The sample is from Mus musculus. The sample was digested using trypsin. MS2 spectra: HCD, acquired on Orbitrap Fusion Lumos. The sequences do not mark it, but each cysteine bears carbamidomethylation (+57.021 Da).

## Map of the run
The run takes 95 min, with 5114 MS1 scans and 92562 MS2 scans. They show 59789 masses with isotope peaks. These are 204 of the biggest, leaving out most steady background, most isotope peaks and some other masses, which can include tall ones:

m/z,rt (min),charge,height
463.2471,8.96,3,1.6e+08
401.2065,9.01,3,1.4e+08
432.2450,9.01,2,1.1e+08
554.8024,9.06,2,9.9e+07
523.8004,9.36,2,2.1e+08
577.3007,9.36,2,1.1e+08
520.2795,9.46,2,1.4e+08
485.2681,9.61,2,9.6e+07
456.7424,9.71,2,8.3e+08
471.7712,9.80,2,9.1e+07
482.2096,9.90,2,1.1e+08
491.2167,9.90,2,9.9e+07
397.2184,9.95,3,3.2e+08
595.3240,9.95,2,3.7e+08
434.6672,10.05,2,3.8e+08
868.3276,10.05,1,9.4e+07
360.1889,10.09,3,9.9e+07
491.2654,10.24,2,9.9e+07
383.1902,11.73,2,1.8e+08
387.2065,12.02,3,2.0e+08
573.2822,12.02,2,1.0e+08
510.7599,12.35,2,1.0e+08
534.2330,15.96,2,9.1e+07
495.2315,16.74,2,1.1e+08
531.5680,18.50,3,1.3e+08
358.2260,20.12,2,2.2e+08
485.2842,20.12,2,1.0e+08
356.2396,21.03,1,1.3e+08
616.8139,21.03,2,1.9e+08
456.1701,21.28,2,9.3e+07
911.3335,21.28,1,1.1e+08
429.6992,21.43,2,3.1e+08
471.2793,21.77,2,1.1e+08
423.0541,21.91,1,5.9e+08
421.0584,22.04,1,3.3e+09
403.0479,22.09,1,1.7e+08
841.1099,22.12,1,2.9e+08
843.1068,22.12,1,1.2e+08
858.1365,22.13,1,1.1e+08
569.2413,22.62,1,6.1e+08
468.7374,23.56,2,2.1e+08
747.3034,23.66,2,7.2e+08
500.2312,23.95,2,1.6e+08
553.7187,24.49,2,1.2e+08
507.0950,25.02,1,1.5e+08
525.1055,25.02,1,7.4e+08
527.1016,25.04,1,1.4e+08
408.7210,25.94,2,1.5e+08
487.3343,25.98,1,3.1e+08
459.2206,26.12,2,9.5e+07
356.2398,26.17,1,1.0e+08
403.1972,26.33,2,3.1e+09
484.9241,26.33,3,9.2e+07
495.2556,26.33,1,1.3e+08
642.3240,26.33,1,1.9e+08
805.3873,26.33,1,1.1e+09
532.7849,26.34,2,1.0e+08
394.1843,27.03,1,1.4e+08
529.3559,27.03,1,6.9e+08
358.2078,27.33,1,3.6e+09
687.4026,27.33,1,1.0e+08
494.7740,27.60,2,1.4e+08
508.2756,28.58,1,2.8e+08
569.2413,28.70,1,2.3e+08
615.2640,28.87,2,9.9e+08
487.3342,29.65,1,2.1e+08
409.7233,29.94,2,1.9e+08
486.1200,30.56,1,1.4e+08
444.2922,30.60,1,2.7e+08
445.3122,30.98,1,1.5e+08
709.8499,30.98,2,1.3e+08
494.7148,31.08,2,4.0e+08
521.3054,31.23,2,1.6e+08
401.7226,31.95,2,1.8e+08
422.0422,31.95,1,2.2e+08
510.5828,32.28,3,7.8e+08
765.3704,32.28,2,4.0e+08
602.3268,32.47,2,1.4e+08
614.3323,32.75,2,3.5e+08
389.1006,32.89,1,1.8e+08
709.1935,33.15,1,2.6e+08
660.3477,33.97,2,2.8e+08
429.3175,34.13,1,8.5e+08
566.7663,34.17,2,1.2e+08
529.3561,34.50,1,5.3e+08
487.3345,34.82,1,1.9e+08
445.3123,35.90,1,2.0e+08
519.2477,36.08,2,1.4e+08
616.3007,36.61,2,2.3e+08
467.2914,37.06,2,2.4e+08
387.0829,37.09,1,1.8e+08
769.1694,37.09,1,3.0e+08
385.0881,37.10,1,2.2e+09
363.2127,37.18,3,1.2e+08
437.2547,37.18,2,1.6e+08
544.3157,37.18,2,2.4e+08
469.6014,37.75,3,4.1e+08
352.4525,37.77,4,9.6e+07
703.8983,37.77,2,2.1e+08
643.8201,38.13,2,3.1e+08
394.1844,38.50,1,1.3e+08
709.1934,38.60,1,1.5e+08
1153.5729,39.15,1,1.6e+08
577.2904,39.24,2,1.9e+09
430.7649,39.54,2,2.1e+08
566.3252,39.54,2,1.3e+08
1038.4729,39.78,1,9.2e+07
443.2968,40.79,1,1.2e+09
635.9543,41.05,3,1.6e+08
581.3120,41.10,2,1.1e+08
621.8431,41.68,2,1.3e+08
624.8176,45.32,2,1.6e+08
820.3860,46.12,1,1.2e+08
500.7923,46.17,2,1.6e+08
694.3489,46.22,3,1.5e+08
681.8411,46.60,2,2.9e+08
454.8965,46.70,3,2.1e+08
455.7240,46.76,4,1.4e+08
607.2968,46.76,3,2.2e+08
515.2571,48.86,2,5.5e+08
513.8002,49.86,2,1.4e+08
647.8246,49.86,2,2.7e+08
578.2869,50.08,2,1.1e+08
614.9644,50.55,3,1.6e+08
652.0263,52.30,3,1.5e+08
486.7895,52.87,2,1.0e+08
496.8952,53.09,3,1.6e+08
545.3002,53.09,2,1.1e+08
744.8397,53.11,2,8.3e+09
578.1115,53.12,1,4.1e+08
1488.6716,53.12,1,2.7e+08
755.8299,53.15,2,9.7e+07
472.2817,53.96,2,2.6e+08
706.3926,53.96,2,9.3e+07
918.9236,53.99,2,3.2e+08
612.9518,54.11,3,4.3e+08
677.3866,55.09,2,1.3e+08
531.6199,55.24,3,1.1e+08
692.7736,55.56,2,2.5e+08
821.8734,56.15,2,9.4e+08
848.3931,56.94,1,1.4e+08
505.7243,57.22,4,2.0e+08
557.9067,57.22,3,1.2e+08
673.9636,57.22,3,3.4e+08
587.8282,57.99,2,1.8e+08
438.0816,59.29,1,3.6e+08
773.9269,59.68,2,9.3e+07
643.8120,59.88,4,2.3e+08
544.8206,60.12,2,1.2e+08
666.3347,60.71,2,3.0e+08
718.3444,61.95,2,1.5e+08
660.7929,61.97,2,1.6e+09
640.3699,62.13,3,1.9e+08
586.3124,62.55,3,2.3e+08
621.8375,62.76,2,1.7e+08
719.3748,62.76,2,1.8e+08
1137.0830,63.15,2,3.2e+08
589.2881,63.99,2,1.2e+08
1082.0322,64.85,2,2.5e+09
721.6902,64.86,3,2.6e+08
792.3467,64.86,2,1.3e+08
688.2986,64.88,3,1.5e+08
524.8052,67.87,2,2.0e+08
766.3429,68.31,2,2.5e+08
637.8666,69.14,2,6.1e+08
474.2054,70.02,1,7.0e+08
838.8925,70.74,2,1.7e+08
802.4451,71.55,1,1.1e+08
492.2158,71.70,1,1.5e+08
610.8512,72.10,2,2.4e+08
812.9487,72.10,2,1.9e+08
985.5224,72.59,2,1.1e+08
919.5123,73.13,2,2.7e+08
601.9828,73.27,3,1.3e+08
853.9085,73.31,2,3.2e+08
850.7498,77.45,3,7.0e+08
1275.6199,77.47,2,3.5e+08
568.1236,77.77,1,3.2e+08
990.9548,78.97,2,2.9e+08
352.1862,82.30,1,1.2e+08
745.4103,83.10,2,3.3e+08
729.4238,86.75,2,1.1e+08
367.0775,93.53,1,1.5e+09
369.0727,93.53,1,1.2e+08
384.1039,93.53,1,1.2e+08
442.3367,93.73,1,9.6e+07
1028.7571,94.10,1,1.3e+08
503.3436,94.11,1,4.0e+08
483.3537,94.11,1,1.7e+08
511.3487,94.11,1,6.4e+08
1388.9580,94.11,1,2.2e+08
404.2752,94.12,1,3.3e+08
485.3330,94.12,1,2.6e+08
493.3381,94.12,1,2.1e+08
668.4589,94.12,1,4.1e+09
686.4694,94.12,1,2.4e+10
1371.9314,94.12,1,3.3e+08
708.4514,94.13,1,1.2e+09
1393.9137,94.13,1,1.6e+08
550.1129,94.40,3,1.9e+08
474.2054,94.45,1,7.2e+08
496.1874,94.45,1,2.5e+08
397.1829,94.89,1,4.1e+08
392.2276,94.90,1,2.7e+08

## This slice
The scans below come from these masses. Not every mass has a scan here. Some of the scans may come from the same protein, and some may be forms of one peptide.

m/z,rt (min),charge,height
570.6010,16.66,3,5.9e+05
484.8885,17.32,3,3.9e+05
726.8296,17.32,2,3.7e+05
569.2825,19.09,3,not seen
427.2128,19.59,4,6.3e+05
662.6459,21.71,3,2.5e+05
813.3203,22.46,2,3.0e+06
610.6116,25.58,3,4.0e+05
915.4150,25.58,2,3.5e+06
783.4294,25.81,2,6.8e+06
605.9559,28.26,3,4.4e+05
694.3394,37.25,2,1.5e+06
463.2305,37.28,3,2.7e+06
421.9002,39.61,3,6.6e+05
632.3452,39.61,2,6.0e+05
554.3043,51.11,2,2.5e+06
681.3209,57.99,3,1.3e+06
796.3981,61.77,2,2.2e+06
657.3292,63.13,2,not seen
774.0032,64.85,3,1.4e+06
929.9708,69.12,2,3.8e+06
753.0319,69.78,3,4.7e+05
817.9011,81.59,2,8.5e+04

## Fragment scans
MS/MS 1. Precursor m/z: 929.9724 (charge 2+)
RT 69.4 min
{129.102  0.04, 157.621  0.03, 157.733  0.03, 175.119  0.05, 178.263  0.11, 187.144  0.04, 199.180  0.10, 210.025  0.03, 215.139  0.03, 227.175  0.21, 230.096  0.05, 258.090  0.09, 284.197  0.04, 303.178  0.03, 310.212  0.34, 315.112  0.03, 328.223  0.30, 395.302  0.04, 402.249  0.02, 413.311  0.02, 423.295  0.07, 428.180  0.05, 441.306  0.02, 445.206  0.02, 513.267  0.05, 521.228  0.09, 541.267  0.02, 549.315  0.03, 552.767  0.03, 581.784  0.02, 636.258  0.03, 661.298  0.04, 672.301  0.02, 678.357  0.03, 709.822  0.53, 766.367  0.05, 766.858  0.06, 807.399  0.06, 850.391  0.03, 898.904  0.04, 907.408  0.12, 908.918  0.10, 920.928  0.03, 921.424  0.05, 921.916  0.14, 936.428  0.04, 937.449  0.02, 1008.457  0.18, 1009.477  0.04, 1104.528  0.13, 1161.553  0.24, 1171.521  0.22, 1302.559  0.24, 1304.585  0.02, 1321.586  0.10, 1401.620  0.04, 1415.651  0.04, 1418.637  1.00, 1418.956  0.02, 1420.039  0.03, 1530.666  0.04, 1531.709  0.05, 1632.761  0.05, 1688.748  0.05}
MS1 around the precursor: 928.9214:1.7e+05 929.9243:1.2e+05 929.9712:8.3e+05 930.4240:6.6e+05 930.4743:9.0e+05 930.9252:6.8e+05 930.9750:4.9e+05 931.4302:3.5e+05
Suggested sequence: LLTLPCGPAEEEFVQR 0.99
Source protein: Small ribosomal subunit protein uS9m (Mrps9, Q9D7N3)
Ion assignments: 175.119 = y1, 187.144 = int. LT-CO, 199.180 = a2, 215.139 = int. LT, 227.175 = b2, 230.096 = int. PC-CO, 258.090 = int. PC, 303.178 = y2, 310.212 = b3-H2O, 315.112 = int. PCG, 328.223 = b3, 402.249 = y3, 413.311 = a4, 423.295 = b4-H2O, 441.306 = b4, 549.315 = y4, 552.767 = y9++, 661.298 = y11++, 678.357 = y5, 709.822 = y12++, 766.367 = y13++, 807.399 = y6, 1104.528 = y9, 1161.553 = y10, 1321.586 = y11, 1401.620 = y12-NH3, 1418.637 = y12, 1531.709 = y13, 1632.761 = y14

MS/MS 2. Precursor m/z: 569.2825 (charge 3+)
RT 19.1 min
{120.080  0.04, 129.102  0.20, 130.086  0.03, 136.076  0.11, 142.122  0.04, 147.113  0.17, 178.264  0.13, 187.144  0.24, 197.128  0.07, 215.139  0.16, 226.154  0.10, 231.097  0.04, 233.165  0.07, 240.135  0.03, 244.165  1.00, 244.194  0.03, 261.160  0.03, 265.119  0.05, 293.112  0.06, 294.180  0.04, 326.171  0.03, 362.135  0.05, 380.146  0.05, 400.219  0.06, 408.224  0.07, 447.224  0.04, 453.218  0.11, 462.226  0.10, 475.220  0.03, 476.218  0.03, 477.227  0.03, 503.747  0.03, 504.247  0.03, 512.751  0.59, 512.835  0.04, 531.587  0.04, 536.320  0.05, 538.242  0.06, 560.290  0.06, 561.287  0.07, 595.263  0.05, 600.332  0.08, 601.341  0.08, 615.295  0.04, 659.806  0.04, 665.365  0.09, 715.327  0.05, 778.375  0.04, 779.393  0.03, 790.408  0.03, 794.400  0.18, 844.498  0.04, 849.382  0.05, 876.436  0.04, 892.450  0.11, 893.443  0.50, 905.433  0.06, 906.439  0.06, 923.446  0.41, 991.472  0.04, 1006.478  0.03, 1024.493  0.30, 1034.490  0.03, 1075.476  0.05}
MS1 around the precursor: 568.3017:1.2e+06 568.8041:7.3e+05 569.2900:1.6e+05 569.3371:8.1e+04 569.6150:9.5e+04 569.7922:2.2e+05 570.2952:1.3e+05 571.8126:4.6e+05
Suggested sequence: LFQKNPEAYSHSER 0.90
Source protein: Xylulose kinase (Xylb, Q3TNA1)
Ion assignments: 120.080 = immonium F, 136.076 = immonium Y, 233.165 = a2, 261.160 = b2, 531.587 = y13+++, 538.242 = y9++, 595.263 = y10++, 849.382 = y7, 1075.476 = y9

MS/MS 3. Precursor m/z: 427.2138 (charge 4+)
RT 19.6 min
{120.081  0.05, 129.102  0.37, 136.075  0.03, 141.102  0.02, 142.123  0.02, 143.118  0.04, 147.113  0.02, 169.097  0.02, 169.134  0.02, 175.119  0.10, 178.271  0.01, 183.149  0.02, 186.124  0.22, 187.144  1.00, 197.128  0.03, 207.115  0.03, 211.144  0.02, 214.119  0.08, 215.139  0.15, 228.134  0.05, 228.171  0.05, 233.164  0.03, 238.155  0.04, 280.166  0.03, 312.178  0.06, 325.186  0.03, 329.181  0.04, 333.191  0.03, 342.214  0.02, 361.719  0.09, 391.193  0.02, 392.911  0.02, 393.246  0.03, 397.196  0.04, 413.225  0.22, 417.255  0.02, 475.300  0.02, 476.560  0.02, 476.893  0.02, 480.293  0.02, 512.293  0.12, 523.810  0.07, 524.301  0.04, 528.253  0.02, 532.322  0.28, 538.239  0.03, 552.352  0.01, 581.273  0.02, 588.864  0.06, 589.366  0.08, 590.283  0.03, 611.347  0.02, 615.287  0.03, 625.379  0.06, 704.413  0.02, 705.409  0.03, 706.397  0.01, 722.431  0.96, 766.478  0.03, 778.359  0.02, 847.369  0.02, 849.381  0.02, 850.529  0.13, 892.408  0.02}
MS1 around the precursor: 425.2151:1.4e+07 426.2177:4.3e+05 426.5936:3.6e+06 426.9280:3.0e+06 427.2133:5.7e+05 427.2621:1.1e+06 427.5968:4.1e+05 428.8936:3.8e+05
Suggested sequence: LFQKNPEAYSHSER 0.90
Source protein: Xylulose kinase (Xylb, Q3TNA1)
Ion assignments: 120.081 = immonium F, 136.075 = immonium Y, 175.119 = y1, 233.164 = a2, 391.193 = y3, 528.253 = y4, 538.239 = y9++, 581.273 = b10-NH3++, 615.287 = y5, 778.359 = y6, 849.381 = y7
Probable co-eluting peptide: TLNVKPLVTHR (3+, m/z 426.59): 215.139 = b2, 312.178 = y2, 329.181 = b3, 413.225 = y3, 512.293 = y4, 625.379 = y5, 722.431 = y6, 766.478 = b7, 850.529 = y7

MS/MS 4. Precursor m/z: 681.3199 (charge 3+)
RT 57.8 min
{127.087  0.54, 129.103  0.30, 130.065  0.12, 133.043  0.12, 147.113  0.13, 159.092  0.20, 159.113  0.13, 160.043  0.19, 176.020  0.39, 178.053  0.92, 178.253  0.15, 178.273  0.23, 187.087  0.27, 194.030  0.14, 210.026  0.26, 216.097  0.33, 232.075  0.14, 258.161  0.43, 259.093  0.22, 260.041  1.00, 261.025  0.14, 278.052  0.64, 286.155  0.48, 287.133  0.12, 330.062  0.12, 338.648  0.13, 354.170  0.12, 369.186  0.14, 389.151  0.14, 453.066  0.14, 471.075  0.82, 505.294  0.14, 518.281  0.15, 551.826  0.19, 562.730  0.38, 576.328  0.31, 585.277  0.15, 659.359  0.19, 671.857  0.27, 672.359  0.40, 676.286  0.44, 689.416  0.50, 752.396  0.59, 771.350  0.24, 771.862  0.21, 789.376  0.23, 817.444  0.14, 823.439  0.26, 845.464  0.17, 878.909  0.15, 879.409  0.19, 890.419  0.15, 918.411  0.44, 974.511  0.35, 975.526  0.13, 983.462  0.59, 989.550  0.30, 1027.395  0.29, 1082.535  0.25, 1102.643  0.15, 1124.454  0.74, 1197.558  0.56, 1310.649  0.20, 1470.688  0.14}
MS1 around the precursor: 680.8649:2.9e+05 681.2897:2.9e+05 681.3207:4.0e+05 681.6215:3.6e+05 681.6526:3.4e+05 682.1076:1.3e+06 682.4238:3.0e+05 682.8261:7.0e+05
Suggested sequence: VWSQACLDVCAPHLEEK 0.99
Source protein: Xylulose kinase (Xylb, Q3TNA1)
Ion assignments: 129.103 = y1-H2O, 133.043 = immonium C(cam), 147.113 = y1, 159.092 = immonium W, 258.161 = a2, 286.155 = b2, 287.133 = int. SQA, 389.151 = int. CLD, 518.281 = y4, 752.396 = y6, 771.350 = y13++, 823.439 = y7, 878.909 = y15++, 879.409 = y15++ isotope, 983.462 = y8, 1082.535 = y9, 1197.558 = y10, 1310.649 = y11, 1470.688 = y12

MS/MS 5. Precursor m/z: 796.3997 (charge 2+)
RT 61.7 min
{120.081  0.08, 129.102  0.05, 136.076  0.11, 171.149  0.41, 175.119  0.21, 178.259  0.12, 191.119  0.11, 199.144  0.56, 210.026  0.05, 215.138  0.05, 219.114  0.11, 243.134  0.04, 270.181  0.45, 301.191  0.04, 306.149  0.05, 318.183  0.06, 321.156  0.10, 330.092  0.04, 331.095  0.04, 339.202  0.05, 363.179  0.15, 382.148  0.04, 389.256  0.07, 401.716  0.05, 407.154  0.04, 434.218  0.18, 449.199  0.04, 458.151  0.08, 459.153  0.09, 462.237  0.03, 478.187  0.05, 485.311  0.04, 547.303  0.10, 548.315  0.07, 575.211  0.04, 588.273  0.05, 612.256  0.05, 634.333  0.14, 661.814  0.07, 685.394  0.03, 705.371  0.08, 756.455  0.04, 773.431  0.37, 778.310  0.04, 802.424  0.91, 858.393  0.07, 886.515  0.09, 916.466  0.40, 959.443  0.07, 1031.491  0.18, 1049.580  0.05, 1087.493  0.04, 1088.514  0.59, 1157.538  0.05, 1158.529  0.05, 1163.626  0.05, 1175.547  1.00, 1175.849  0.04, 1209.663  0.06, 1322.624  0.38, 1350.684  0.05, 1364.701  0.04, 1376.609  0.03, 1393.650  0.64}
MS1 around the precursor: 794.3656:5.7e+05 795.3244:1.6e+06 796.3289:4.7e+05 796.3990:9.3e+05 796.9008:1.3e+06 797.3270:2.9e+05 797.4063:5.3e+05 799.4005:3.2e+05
Suggested sequence: VVAFSGDNPASLAGMR 0.99
Source protein: Xylulose kinase (Xylb, Q3TNA1)
Ion assignments: 120.081 = immonium F, 171.149 = a2, 175.119 = y1, 191.119 = int. AF-CO, 199.144 = b2, 219.114 = int. AF, 270.181 = b3, 318.183 = int. VAF, 363.179 = y3, 401.716 = y8++, 407.154 = int. FSGD, 434.218 = y4, 547.303 = y5, 588.273 = y12++, 634.333 = y6, 661.814 = y13++, 705.371 = y7, 802.424 = y8, 916.466 = y9, 1031.491 = y10, 1088.514 = y11, 1157.538 = y12-H2O, 1158.529 = y12-NH3, 1175.547 = y12, 1322.624 = y13, 1393.650 = y14

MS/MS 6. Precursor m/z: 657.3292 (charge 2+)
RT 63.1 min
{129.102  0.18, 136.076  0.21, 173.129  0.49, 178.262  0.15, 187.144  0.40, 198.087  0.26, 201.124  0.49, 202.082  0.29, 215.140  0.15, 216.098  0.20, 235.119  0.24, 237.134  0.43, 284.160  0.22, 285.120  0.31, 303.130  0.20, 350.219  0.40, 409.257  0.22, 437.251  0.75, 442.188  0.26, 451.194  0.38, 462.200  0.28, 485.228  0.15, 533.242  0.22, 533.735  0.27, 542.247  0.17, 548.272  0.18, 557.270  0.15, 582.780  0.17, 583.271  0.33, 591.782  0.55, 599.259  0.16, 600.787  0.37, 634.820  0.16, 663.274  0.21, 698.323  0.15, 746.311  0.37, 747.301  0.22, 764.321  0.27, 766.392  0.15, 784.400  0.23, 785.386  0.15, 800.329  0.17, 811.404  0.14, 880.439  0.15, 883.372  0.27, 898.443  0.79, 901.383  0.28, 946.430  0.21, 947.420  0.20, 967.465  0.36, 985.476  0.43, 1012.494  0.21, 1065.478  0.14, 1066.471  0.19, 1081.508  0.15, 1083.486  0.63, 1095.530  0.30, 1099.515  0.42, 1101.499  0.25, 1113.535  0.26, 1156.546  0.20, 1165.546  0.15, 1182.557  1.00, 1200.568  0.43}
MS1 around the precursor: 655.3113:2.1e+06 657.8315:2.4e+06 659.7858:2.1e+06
Suggested sequence: unidentified

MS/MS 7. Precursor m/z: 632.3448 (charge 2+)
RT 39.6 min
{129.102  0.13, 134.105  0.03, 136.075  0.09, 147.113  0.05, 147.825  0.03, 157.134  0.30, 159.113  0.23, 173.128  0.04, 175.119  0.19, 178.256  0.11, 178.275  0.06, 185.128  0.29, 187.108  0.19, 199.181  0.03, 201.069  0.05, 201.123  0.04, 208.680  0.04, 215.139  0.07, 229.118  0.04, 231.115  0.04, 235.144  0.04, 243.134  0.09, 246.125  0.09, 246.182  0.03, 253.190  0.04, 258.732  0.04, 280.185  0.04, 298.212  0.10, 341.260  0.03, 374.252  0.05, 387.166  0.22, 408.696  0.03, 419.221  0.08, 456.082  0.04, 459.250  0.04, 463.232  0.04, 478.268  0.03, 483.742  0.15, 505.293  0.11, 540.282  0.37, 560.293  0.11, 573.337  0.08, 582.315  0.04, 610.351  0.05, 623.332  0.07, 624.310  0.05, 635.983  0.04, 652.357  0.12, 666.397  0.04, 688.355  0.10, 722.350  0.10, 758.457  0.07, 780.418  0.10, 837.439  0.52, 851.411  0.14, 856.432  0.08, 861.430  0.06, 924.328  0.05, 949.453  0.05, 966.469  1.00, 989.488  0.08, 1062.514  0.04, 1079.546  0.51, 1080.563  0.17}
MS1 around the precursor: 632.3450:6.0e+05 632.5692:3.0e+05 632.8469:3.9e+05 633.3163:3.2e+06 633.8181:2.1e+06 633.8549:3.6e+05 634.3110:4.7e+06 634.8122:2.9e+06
Suggested sequence: ALIEGQFMAKR 0.99
Source protein: Xylulose kinase (Xylb, Q3TNA1)
Ion assignments: 157.134 = a2, 175.119 = y1, 185.128 = b2, 215.139 = int. IE-CO, 243.134 = int. IE, 298.212 = b3, 374.252 = y3, 419.221 = y7++, 483.742 = y8++, 505.293 = y4, 540.282 = y9++, 623.332 = precursor-H2O++, 652.357 = y5, 780.418 = y6, 837.439 = y7, 949.453 = y8-NH3, 966.469 = y8, 1079.546 = y9

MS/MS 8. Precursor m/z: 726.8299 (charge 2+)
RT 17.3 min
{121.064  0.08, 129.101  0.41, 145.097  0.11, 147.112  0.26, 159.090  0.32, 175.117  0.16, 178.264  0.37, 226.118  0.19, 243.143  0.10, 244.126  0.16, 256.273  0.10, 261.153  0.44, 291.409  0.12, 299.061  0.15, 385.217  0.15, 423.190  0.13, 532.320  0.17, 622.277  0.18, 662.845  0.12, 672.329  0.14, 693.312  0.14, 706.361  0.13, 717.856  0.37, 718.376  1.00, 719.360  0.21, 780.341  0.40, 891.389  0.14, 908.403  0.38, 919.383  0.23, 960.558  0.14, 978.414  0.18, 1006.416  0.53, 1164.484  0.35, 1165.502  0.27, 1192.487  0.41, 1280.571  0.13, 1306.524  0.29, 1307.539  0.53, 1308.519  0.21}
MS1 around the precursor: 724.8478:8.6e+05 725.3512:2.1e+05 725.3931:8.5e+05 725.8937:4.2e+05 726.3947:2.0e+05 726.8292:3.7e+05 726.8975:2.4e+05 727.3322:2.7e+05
Suggested sequence: IRDESASCSWNK 0.99
Source protein: Xylulose kinase (Xylb, Q3TNA1)
Ion assignments: 129.101 = y1-H2O, 147.112 = y1, 159.090 = immonium W, 243.143 = y2-H2O, 244.126 = y2-NH3, 261.153 = y2, 385.217 = b3, 672.329 = b6, 891.389 = a8, 919.383 = b8, 1006.416 = b9, 1192.487 = b10, 1306.524 = b11

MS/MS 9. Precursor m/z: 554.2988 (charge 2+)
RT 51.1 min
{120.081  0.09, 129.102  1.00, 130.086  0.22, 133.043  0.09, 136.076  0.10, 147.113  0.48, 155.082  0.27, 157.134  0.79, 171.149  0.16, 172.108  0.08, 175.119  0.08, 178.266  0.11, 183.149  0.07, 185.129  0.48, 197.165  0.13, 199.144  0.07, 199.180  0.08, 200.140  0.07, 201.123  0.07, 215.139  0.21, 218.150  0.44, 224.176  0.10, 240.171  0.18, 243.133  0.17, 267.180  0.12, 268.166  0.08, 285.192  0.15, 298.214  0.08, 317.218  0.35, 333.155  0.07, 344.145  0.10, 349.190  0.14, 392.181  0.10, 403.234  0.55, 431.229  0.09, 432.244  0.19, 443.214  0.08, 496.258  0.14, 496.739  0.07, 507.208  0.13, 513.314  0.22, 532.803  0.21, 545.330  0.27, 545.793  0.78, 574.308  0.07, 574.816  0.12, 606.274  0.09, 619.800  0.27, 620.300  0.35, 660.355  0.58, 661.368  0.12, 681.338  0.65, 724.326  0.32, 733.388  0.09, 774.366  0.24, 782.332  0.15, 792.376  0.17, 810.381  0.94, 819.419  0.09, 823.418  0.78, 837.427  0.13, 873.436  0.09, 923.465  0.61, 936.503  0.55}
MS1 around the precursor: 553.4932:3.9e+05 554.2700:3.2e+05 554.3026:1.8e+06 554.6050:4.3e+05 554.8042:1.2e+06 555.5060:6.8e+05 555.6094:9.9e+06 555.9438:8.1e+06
Relative to scan 7, this peptide measures about 156.09 Da lighter. Recurring here: scan 7's b2 and b3. Moved by the same mass: that scan's y5 to 496.258 (y4 here), y7 to 681.338 (y6 here), y8 to 810.381 (y7 here), y9 to 923.465 (y8 here).
Suggested sequence: ALIEGQFMAK 0.99
Source protein: Xylulose kinase (Xylb, Q3TNA1)
Ion assignments: 120.081 = immonium F, 129.102 = y1-H2O, 130.086 = y1-NH3, 147.113 = y1, 157.134 = a2, 185.129 = b2, 200.140 = y2-H2O, 201.123 = y2-NH3, 218.150 = y2, 298.214 = b3, 333.155 = int. GQF, 349.190 = y3, 496.258 = y4, 681.338 = y6, 792.376 = y7-H2O, 810.381 = y7, 923.465 = y8

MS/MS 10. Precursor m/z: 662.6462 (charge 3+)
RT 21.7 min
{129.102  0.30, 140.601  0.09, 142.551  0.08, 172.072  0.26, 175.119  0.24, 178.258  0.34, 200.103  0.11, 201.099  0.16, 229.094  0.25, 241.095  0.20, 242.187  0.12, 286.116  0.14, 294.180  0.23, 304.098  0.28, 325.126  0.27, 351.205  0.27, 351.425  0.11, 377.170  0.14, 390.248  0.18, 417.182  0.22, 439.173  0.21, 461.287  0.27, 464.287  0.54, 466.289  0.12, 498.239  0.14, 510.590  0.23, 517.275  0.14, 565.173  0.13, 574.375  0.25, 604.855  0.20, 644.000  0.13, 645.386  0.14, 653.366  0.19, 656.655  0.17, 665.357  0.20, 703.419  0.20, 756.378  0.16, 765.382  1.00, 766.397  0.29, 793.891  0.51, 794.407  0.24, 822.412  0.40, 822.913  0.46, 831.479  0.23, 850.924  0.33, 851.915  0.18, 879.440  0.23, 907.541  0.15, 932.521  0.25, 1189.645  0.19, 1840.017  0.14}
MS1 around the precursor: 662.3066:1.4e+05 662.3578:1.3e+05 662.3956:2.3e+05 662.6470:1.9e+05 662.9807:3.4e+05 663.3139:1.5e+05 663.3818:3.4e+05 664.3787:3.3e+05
Suggested sequence: GGGGGGGGPGGEQETQELASKR 0.99
Source protein: Transcriptional regulator protein Pur-beta (Purb, O35295)
Ion assignments: 172.072 = b3, 175.119 = y1, 201.099 = a4, 229.094 = b4, 286.116 = b5, 325.126 = b6-H2O, 390.248 = y3, 439.173 = b8-H2O, 461.287 = y4, 574.375 = y5, 656.655 = precursor-H2O+++, 703.419 = y6, 756.378 = y14-H2O++, 765.382 = y14++, 793.891 = y15++, 822.412 = y16++, 822.913 = y16++ isotope, 831.479 = y7, 850.924 = y17++, 879.440 = y18++, 932.521 = y8, 1189.645 = y10

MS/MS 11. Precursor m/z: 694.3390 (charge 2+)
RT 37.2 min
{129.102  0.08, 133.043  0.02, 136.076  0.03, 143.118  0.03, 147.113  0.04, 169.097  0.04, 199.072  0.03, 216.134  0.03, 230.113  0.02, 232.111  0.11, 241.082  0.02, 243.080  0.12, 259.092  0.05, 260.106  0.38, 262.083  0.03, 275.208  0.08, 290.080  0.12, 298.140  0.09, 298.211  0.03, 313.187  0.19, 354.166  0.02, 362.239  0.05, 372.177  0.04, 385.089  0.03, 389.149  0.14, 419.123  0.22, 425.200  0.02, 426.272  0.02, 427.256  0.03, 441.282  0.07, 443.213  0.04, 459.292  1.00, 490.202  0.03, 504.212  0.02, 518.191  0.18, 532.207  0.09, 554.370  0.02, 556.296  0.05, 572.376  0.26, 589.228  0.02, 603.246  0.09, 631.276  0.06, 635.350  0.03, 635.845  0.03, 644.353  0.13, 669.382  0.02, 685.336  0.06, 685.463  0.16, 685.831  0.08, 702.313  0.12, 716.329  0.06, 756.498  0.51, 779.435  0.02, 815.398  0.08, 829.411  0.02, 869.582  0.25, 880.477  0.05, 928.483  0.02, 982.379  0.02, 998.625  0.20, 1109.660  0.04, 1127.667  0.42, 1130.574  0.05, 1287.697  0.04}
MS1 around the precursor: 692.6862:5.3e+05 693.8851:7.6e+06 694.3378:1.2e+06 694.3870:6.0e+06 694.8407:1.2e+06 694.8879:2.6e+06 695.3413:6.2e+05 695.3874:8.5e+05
Suggested sequence: QESYTEDFIKK 0.90
Source protein: Small ribosomal subunit protein uS9m (Mrps9, Q9D7N3)
Ion assignments: 129.102 = y1-H2O, 136.076 = immonium Y, 147.113 = y1, 230.113 = a2, 241.082 = b2-NH3, 275.208 = y2, 685.336 = precursor-H2O++, 685.831 = precursor-NH3++, 779.435 = y6, 880.477 = y7, 982.379 = b8-H2O, 1130.574 = y9
Probable co-eluting peptide: VCEEIAIIPSKK (2+, m/z 693.89): 260.106 = b2, 362.239 = y3, 389.149 = b3, 459.292 = y4, 518.191 = b4, 572.376 = y5, 631.276 = b5, 685.463 = y6, 702.313 = b6, 756.498 = y7, 815.398 = b7, 869.582 = y8, 928.483 = b8, 998.625 = y9, 1127.667 = y10, 1287.697 = y11

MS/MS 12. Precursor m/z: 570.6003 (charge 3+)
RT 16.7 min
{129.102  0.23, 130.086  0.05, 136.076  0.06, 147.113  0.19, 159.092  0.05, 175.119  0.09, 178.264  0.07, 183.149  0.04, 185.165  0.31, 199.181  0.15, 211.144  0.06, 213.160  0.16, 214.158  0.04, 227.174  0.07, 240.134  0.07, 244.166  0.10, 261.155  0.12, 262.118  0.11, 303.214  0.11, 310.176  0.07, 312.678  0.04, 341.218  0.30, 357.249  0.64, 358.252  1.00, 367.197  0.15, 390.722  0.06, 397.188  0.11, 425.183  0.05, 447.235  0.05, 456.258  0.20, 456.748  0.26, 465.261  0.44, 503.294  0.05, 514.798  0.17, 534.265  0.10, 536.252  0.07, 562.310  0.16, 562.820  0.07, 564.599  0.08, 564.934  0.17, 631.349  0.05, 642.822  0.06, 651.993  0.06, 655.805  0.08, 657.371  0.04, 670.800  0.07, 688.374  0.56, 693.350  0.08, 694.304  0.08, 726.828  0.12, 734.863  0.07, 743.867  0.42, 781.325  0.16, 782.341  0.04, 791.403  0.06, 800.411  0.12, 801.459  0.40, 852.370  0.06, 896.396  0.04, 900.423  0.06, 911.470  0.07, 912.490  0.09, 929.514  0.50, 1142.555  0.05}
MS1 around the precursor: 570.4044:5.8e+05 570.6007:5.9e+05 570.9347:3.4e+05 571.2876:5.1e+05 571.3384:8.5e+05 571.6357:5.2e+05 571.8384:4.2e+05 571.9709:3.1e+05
Suggested sequence: EKIRDESASCSWNK 0.90
Source protein: Xylulose kinase (Xylb, Q3TNA1)
Ion assignments: 129.102 = y1-H2O, 130.086 = y1-NH3, 147.113 = y1, 159.092 = immonium W, 240.134 = b2-H2O, 261.155 = y2, 312.678 = b5-H2O++, 447.235 = y3, 534.265 = y4, 564.599 = precursor-H2O+++, 564.934 = precursor-NH3+++, 694.304 = y5, 726.828 = y12++, 781.325 = y6, 782.341 = b13++, 852.370 = y7, 911.470 = b8-H2O
Probable co-eluting peptide: LVQLGQAEKR (2+, m/z 571.34): 175.119 = y1, 213.160 = b2, 303.214 = y2, 341.218 = b3, 503.294 = y4, 631.349 = y5, 688.374 = y6, 801.459 = y7, 929.514 = y8

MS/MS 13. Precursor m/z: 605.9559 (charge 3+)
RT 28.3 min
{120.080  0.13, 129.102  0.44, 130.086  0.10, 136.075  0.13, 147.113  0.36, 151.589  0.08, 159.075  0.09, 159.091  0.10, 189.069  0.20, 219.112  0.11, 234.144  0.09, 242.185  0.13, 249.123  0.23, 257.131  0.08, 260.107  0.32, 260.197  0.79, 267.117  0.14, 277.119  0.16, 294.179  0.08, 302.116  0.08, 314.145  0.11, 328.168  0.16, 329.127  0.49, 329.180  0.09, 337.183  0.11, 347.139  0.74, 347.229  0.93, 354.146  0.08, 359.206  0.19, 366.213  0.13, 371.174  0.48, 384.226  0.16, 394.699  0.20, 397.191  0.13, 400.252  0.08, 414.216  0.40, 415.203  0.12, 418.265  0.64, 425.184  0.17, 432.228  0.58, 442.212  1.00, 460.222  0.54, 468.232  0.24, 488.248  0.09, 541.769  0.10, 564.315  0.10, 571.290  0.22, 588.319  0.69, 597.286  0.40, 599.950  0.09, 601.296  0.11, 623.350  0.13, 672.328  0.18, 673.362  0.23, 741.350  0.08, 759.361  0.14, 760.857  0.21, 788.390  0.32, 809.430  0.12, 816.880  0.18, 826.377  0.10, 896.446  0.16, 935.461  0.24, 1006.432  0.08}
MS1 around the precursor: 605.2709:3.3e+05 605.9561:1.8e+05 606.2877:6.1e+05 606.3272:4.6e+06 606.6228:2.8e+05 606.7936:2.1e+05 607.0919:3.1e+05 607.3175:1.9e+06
Suggested sequence: IRDESASCSWNKFSK with an M+1 precursor 0.99
Source protein: Xylulose kinase (Xylb, Q3TNA1)
Ion assignments: 120.080 = immonium F, 129.102 = y1-H2O, 130.086 = y1-NH3, 147.113 = y1, 159.091 = immonium W, 234.144 = y2, 249.123 = b4-NH3++, 371.174 = b7-H2O++, 599.950 = precursor-NH3+++, 601.296 = b5, 623.350 = y5, 672.328 = b6, 741.350 = b7-H2O, 759.361 = b7, 809.430 = y6, 1006.432 = b9

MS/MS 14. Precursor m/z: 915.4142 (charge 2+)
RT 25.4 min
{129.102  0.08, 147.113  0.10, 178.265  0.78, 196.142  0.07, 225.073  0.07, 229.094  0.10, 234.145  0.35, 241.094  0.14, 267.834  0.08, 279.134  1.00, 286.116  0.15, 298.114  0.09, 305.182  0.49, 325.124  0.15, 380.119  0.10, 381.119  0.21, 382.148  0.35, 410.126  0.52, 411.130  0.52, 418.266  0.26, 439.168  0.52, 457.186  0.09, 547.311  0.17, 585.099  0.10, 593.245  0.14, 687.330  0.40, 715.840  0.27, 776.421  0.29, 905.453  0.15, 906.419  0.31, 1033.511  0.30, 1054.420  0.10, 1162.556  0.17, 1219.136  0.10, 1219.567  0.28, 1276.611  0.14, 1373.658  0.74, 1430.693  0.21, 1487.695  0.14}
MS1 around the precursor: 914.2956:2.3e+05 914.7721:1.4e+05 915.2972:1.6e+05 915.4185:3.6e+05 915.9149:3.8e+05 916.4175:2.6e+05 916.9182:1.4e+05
Relative to scan 10, this peptide measures about 156.10 Da lighter. Shared peaks include scan 10's b4 and b5. Moved by the same mass: scan 10's y3 to 234.145 (y2 here), y4 to 305.182 (y3 here), y5 to 418.266 (y4 here), y6 to 547.311 (y5 here), y8 to 776.421 (y7 here).
Suggested sequence: GGGGGGGGPGGEQETQELASK 0.99
Source protein: Transcriptional regulator protein Pur-beta (Purb, O35295)
Ion assignments: 129.102 = y1-H2O, 147.113 = y1, 229.094 = b4, 234.145 = y2, 286.116 = b5, 305.182 = y3, 325.124 = b6-H2O, 382.148 = b7-H2O, 418.266 = y4, 439.168 = b8-H2O, 457.186 = b8, 547.311 = y5, 593.245 = b10-H2O, 687.330 = y13++, 715.840 = y14++, 776.421 = y7, 905.453 = y8, 906.419 = precursor-H2O++, 1033.511 = y9, 1054.420 = b14, 1162.556 = y10, 1219.567 = y11, 1276.611 = y12, 1373.658 = y13, 1430.693 = y14, 1487.695 = y15

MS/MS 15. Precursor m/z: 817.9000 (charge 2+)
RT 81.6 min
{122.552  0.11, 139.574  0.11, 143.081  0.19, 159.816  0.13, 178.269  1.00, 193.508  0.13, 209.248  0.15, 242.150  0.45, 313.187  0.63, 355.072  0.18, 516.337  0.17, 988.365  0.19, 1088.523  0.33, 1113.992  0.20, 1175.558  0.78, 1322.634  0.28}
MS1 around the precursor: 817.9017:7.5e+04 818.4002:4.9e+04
Suggested sequence: (carb)-VVAFSGDNPASLAGMR 0.40
Source protein: Xylulose kinase (Xylb, Q3TNA1), if the peptide is right
Ion assignments: 143.081 = b1, 242.150 = b2, 313.187 = b3, 1088.523 = y11, 1175.558 = y12, 1322.634 = y13

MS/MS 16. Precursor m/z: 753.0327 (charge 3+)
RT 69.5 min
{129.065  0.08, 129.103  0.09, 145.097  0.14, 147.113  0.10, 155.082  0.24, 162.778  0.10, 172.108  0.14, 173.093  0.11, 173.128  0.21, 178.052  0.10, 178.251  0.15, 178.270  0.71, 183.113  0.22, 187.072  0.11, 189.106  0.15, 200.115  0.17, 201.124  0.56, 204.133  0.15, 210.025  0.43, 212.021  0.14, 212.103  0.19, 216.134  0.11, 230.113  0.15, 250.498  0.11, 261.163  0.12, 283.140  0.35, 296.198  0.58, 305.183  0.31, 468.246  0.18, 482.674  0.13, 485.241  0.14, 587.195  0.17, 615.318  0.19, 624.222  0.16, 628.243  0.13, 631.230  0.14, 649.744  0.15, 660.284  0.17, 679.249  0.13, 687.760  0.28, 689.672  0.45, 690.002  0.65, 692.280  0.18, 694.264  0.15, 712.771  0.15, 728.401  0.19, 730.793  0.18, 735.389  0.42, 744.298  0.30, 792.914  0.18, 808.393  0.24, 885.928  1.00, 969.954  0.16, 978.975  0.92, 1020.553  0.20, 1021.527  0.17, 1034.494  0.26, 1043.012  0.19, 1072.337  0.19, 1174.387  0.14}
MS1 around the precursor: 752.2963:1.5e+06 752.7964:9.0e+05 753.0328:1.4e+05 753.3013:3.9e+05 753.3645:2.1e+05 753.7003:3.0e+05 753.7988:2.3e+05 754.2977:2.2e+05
Suggested sequence: ATQWGEDGRPFHFLFYTGK 0.99
Source protein: Small ribosomal subunit protein uS9m (Mrps9, Q9D7N3)
Ion assignments: 129.103 = y1-H2O, 145.097 = a2, 147.113 = y1, 155.082 = b2-H2O, 173.093 = b2, 204.133 = y2, 283.140 = b3-H2O, 305.183 = y3, 468.246 = y4, 615.318 = y5, 728.401 = y6, 735.389 = y12++, 792.914 = y13++, 885.928 = y15++, 969.954 = y16-H2O++, 978.975 = y16++, 1034.494 = y17-NH3++, 1043.012 = y17++

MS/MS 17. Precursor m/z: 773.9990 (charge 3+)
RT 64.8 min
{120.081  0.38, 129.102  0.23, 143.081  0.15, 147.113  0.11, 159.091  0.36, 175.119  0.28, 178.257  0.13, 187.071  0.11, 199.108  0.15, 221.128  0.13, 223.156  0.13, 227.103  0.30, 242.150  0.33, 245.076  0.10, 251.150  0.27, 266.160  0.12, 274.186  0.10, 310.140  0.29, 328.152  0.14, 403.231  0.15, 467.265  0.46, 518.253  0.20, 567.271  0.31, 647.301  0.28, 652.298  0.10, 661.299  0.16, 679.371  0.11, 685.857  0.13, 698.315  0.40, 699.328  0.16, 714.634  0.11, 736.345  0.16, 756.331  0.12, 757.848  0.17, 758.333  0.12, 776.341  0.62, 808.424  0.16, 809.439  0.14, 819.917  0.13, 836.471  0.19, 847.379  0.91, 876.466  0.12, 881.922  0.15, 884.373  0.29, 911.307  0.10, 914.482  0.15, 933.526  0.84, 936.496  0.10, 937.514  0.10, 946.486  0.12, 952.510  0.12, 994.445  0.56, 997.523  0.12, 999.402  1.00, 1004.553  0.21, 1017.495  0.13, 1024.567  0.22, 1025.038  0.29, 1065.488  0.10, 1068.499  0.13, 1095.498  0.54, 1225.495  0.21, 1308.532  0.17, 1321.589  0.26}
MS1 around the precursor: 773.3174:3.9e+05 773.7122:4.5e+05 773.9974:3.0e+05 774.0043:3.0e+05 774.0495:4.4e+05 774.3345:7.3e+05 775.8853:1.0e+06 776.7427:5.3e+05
Suggested sequence: HLANMMGEDPETFAEEDIDR 0.99
Source protein: Small ribosomal subunit protein uS9m (Mrps9, Q9D7N3)
Ion assignments: 120.081 = immonium F, 175.119 = y1, 187.071 = int. GE, 199.108 = int. PE-CO, 223.156 = a2, 227.103 = int. PE, 245.076 = int. ED, 251.150 = b2, 310.140 = int. PET-H2O, 328.152 = int. PET, 403.231 = y3, 518.253 = y4, 567.271 = b5, 647.301 = y5, 652.298 = y11-H2O++, 661.299 = y11++, 698.315 = b6, 758.333 = y6-H2O, 776.341 = y6, 847.379 = y7, 884.373 = b8, 994.445 = y8, 999.402 = b9, 1095.498 = y9, 1225.495 = b11, 1308.532 = b12-H2O, 1321.589 = y11

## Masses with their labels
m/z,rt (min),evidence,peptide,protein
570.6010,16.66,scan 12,EKIRDESASCSWNK,Xylb
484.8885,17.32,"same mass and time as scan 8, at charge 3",IRDESASCSWNK,Xylb
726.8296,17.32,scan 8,IRDESASCSWNK,Xylb
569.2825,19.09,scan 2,LFQKNPEAYSHSER,Xylb
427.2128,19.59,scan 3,LFQKNPEAYSHSER,Xylb
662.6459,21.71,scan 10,GGGGGGGGPGGEQETQELASKR,Purb
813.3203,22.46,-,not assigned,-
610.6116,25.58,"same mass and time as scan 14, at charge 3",GGGGGGGGPGGEQETQELASK,Purb
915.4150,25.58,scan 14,GGGGGGGGPGGEQETQELASK,Purb
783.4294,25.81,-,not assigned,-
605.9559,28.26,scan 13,IRDESASCSWNKFSK with an M+1 precursor,Xylb
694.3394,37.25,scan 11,QESYTEDFIKK,Mrps9
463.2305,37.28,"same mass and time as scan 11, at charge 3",QESYTEDFIKK,Mrps9
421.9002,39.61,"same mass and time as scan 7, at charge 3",ALIEGQFMAKR,Xylb
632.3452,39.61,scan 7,ALIEGQFMAKR,Xylb
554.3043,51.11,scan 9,ALIEGQFMAK,Xylb
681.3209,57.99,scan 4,VWSQACLDVCAPHLEEK,Xylb
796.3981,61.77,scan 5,VVAFSGDNPASLAGMR,Xylb
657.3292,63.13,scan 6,not assigned,-
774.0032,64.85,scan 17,HLANMMGEDPETFAEEDIDR,Mrps9
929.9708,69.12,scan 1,LLTLPCGPAEEEFVQR,Mrps9
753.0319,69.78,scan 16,ATQWGEDGRPFHFLFYTGK,Mrps9
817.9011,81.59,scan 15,(carb)-VVAFSGDNPASLAGMR (only a guess),"Xylb, if the peptide is right"

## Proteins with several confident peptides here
- Scans 1, 11, 16 and 17: 4 peptides of Small ribosomal subunit protein uS9m (Mrps9, Q9D7N3). These scans cover residues 66-76, 87-106, 137-155 and 222-237 of its 390 residues.
- Scans 2, 3, 4, 5, 7, 8, 9, 12 and 13: 8 peptides of Xylulose kinase (Xylb, Q3TNA1). These scans cover residues 194-207, 243-259, 289-304, 359-375 and 425-435 of its 551 residues. Scan 15 may belong here too.
- Scans 10 and 14: 2 peptides of Transcriptional regulator protein Pur-beta (Purb, O35295). These scans cover residues 29-50 of its 324 residues.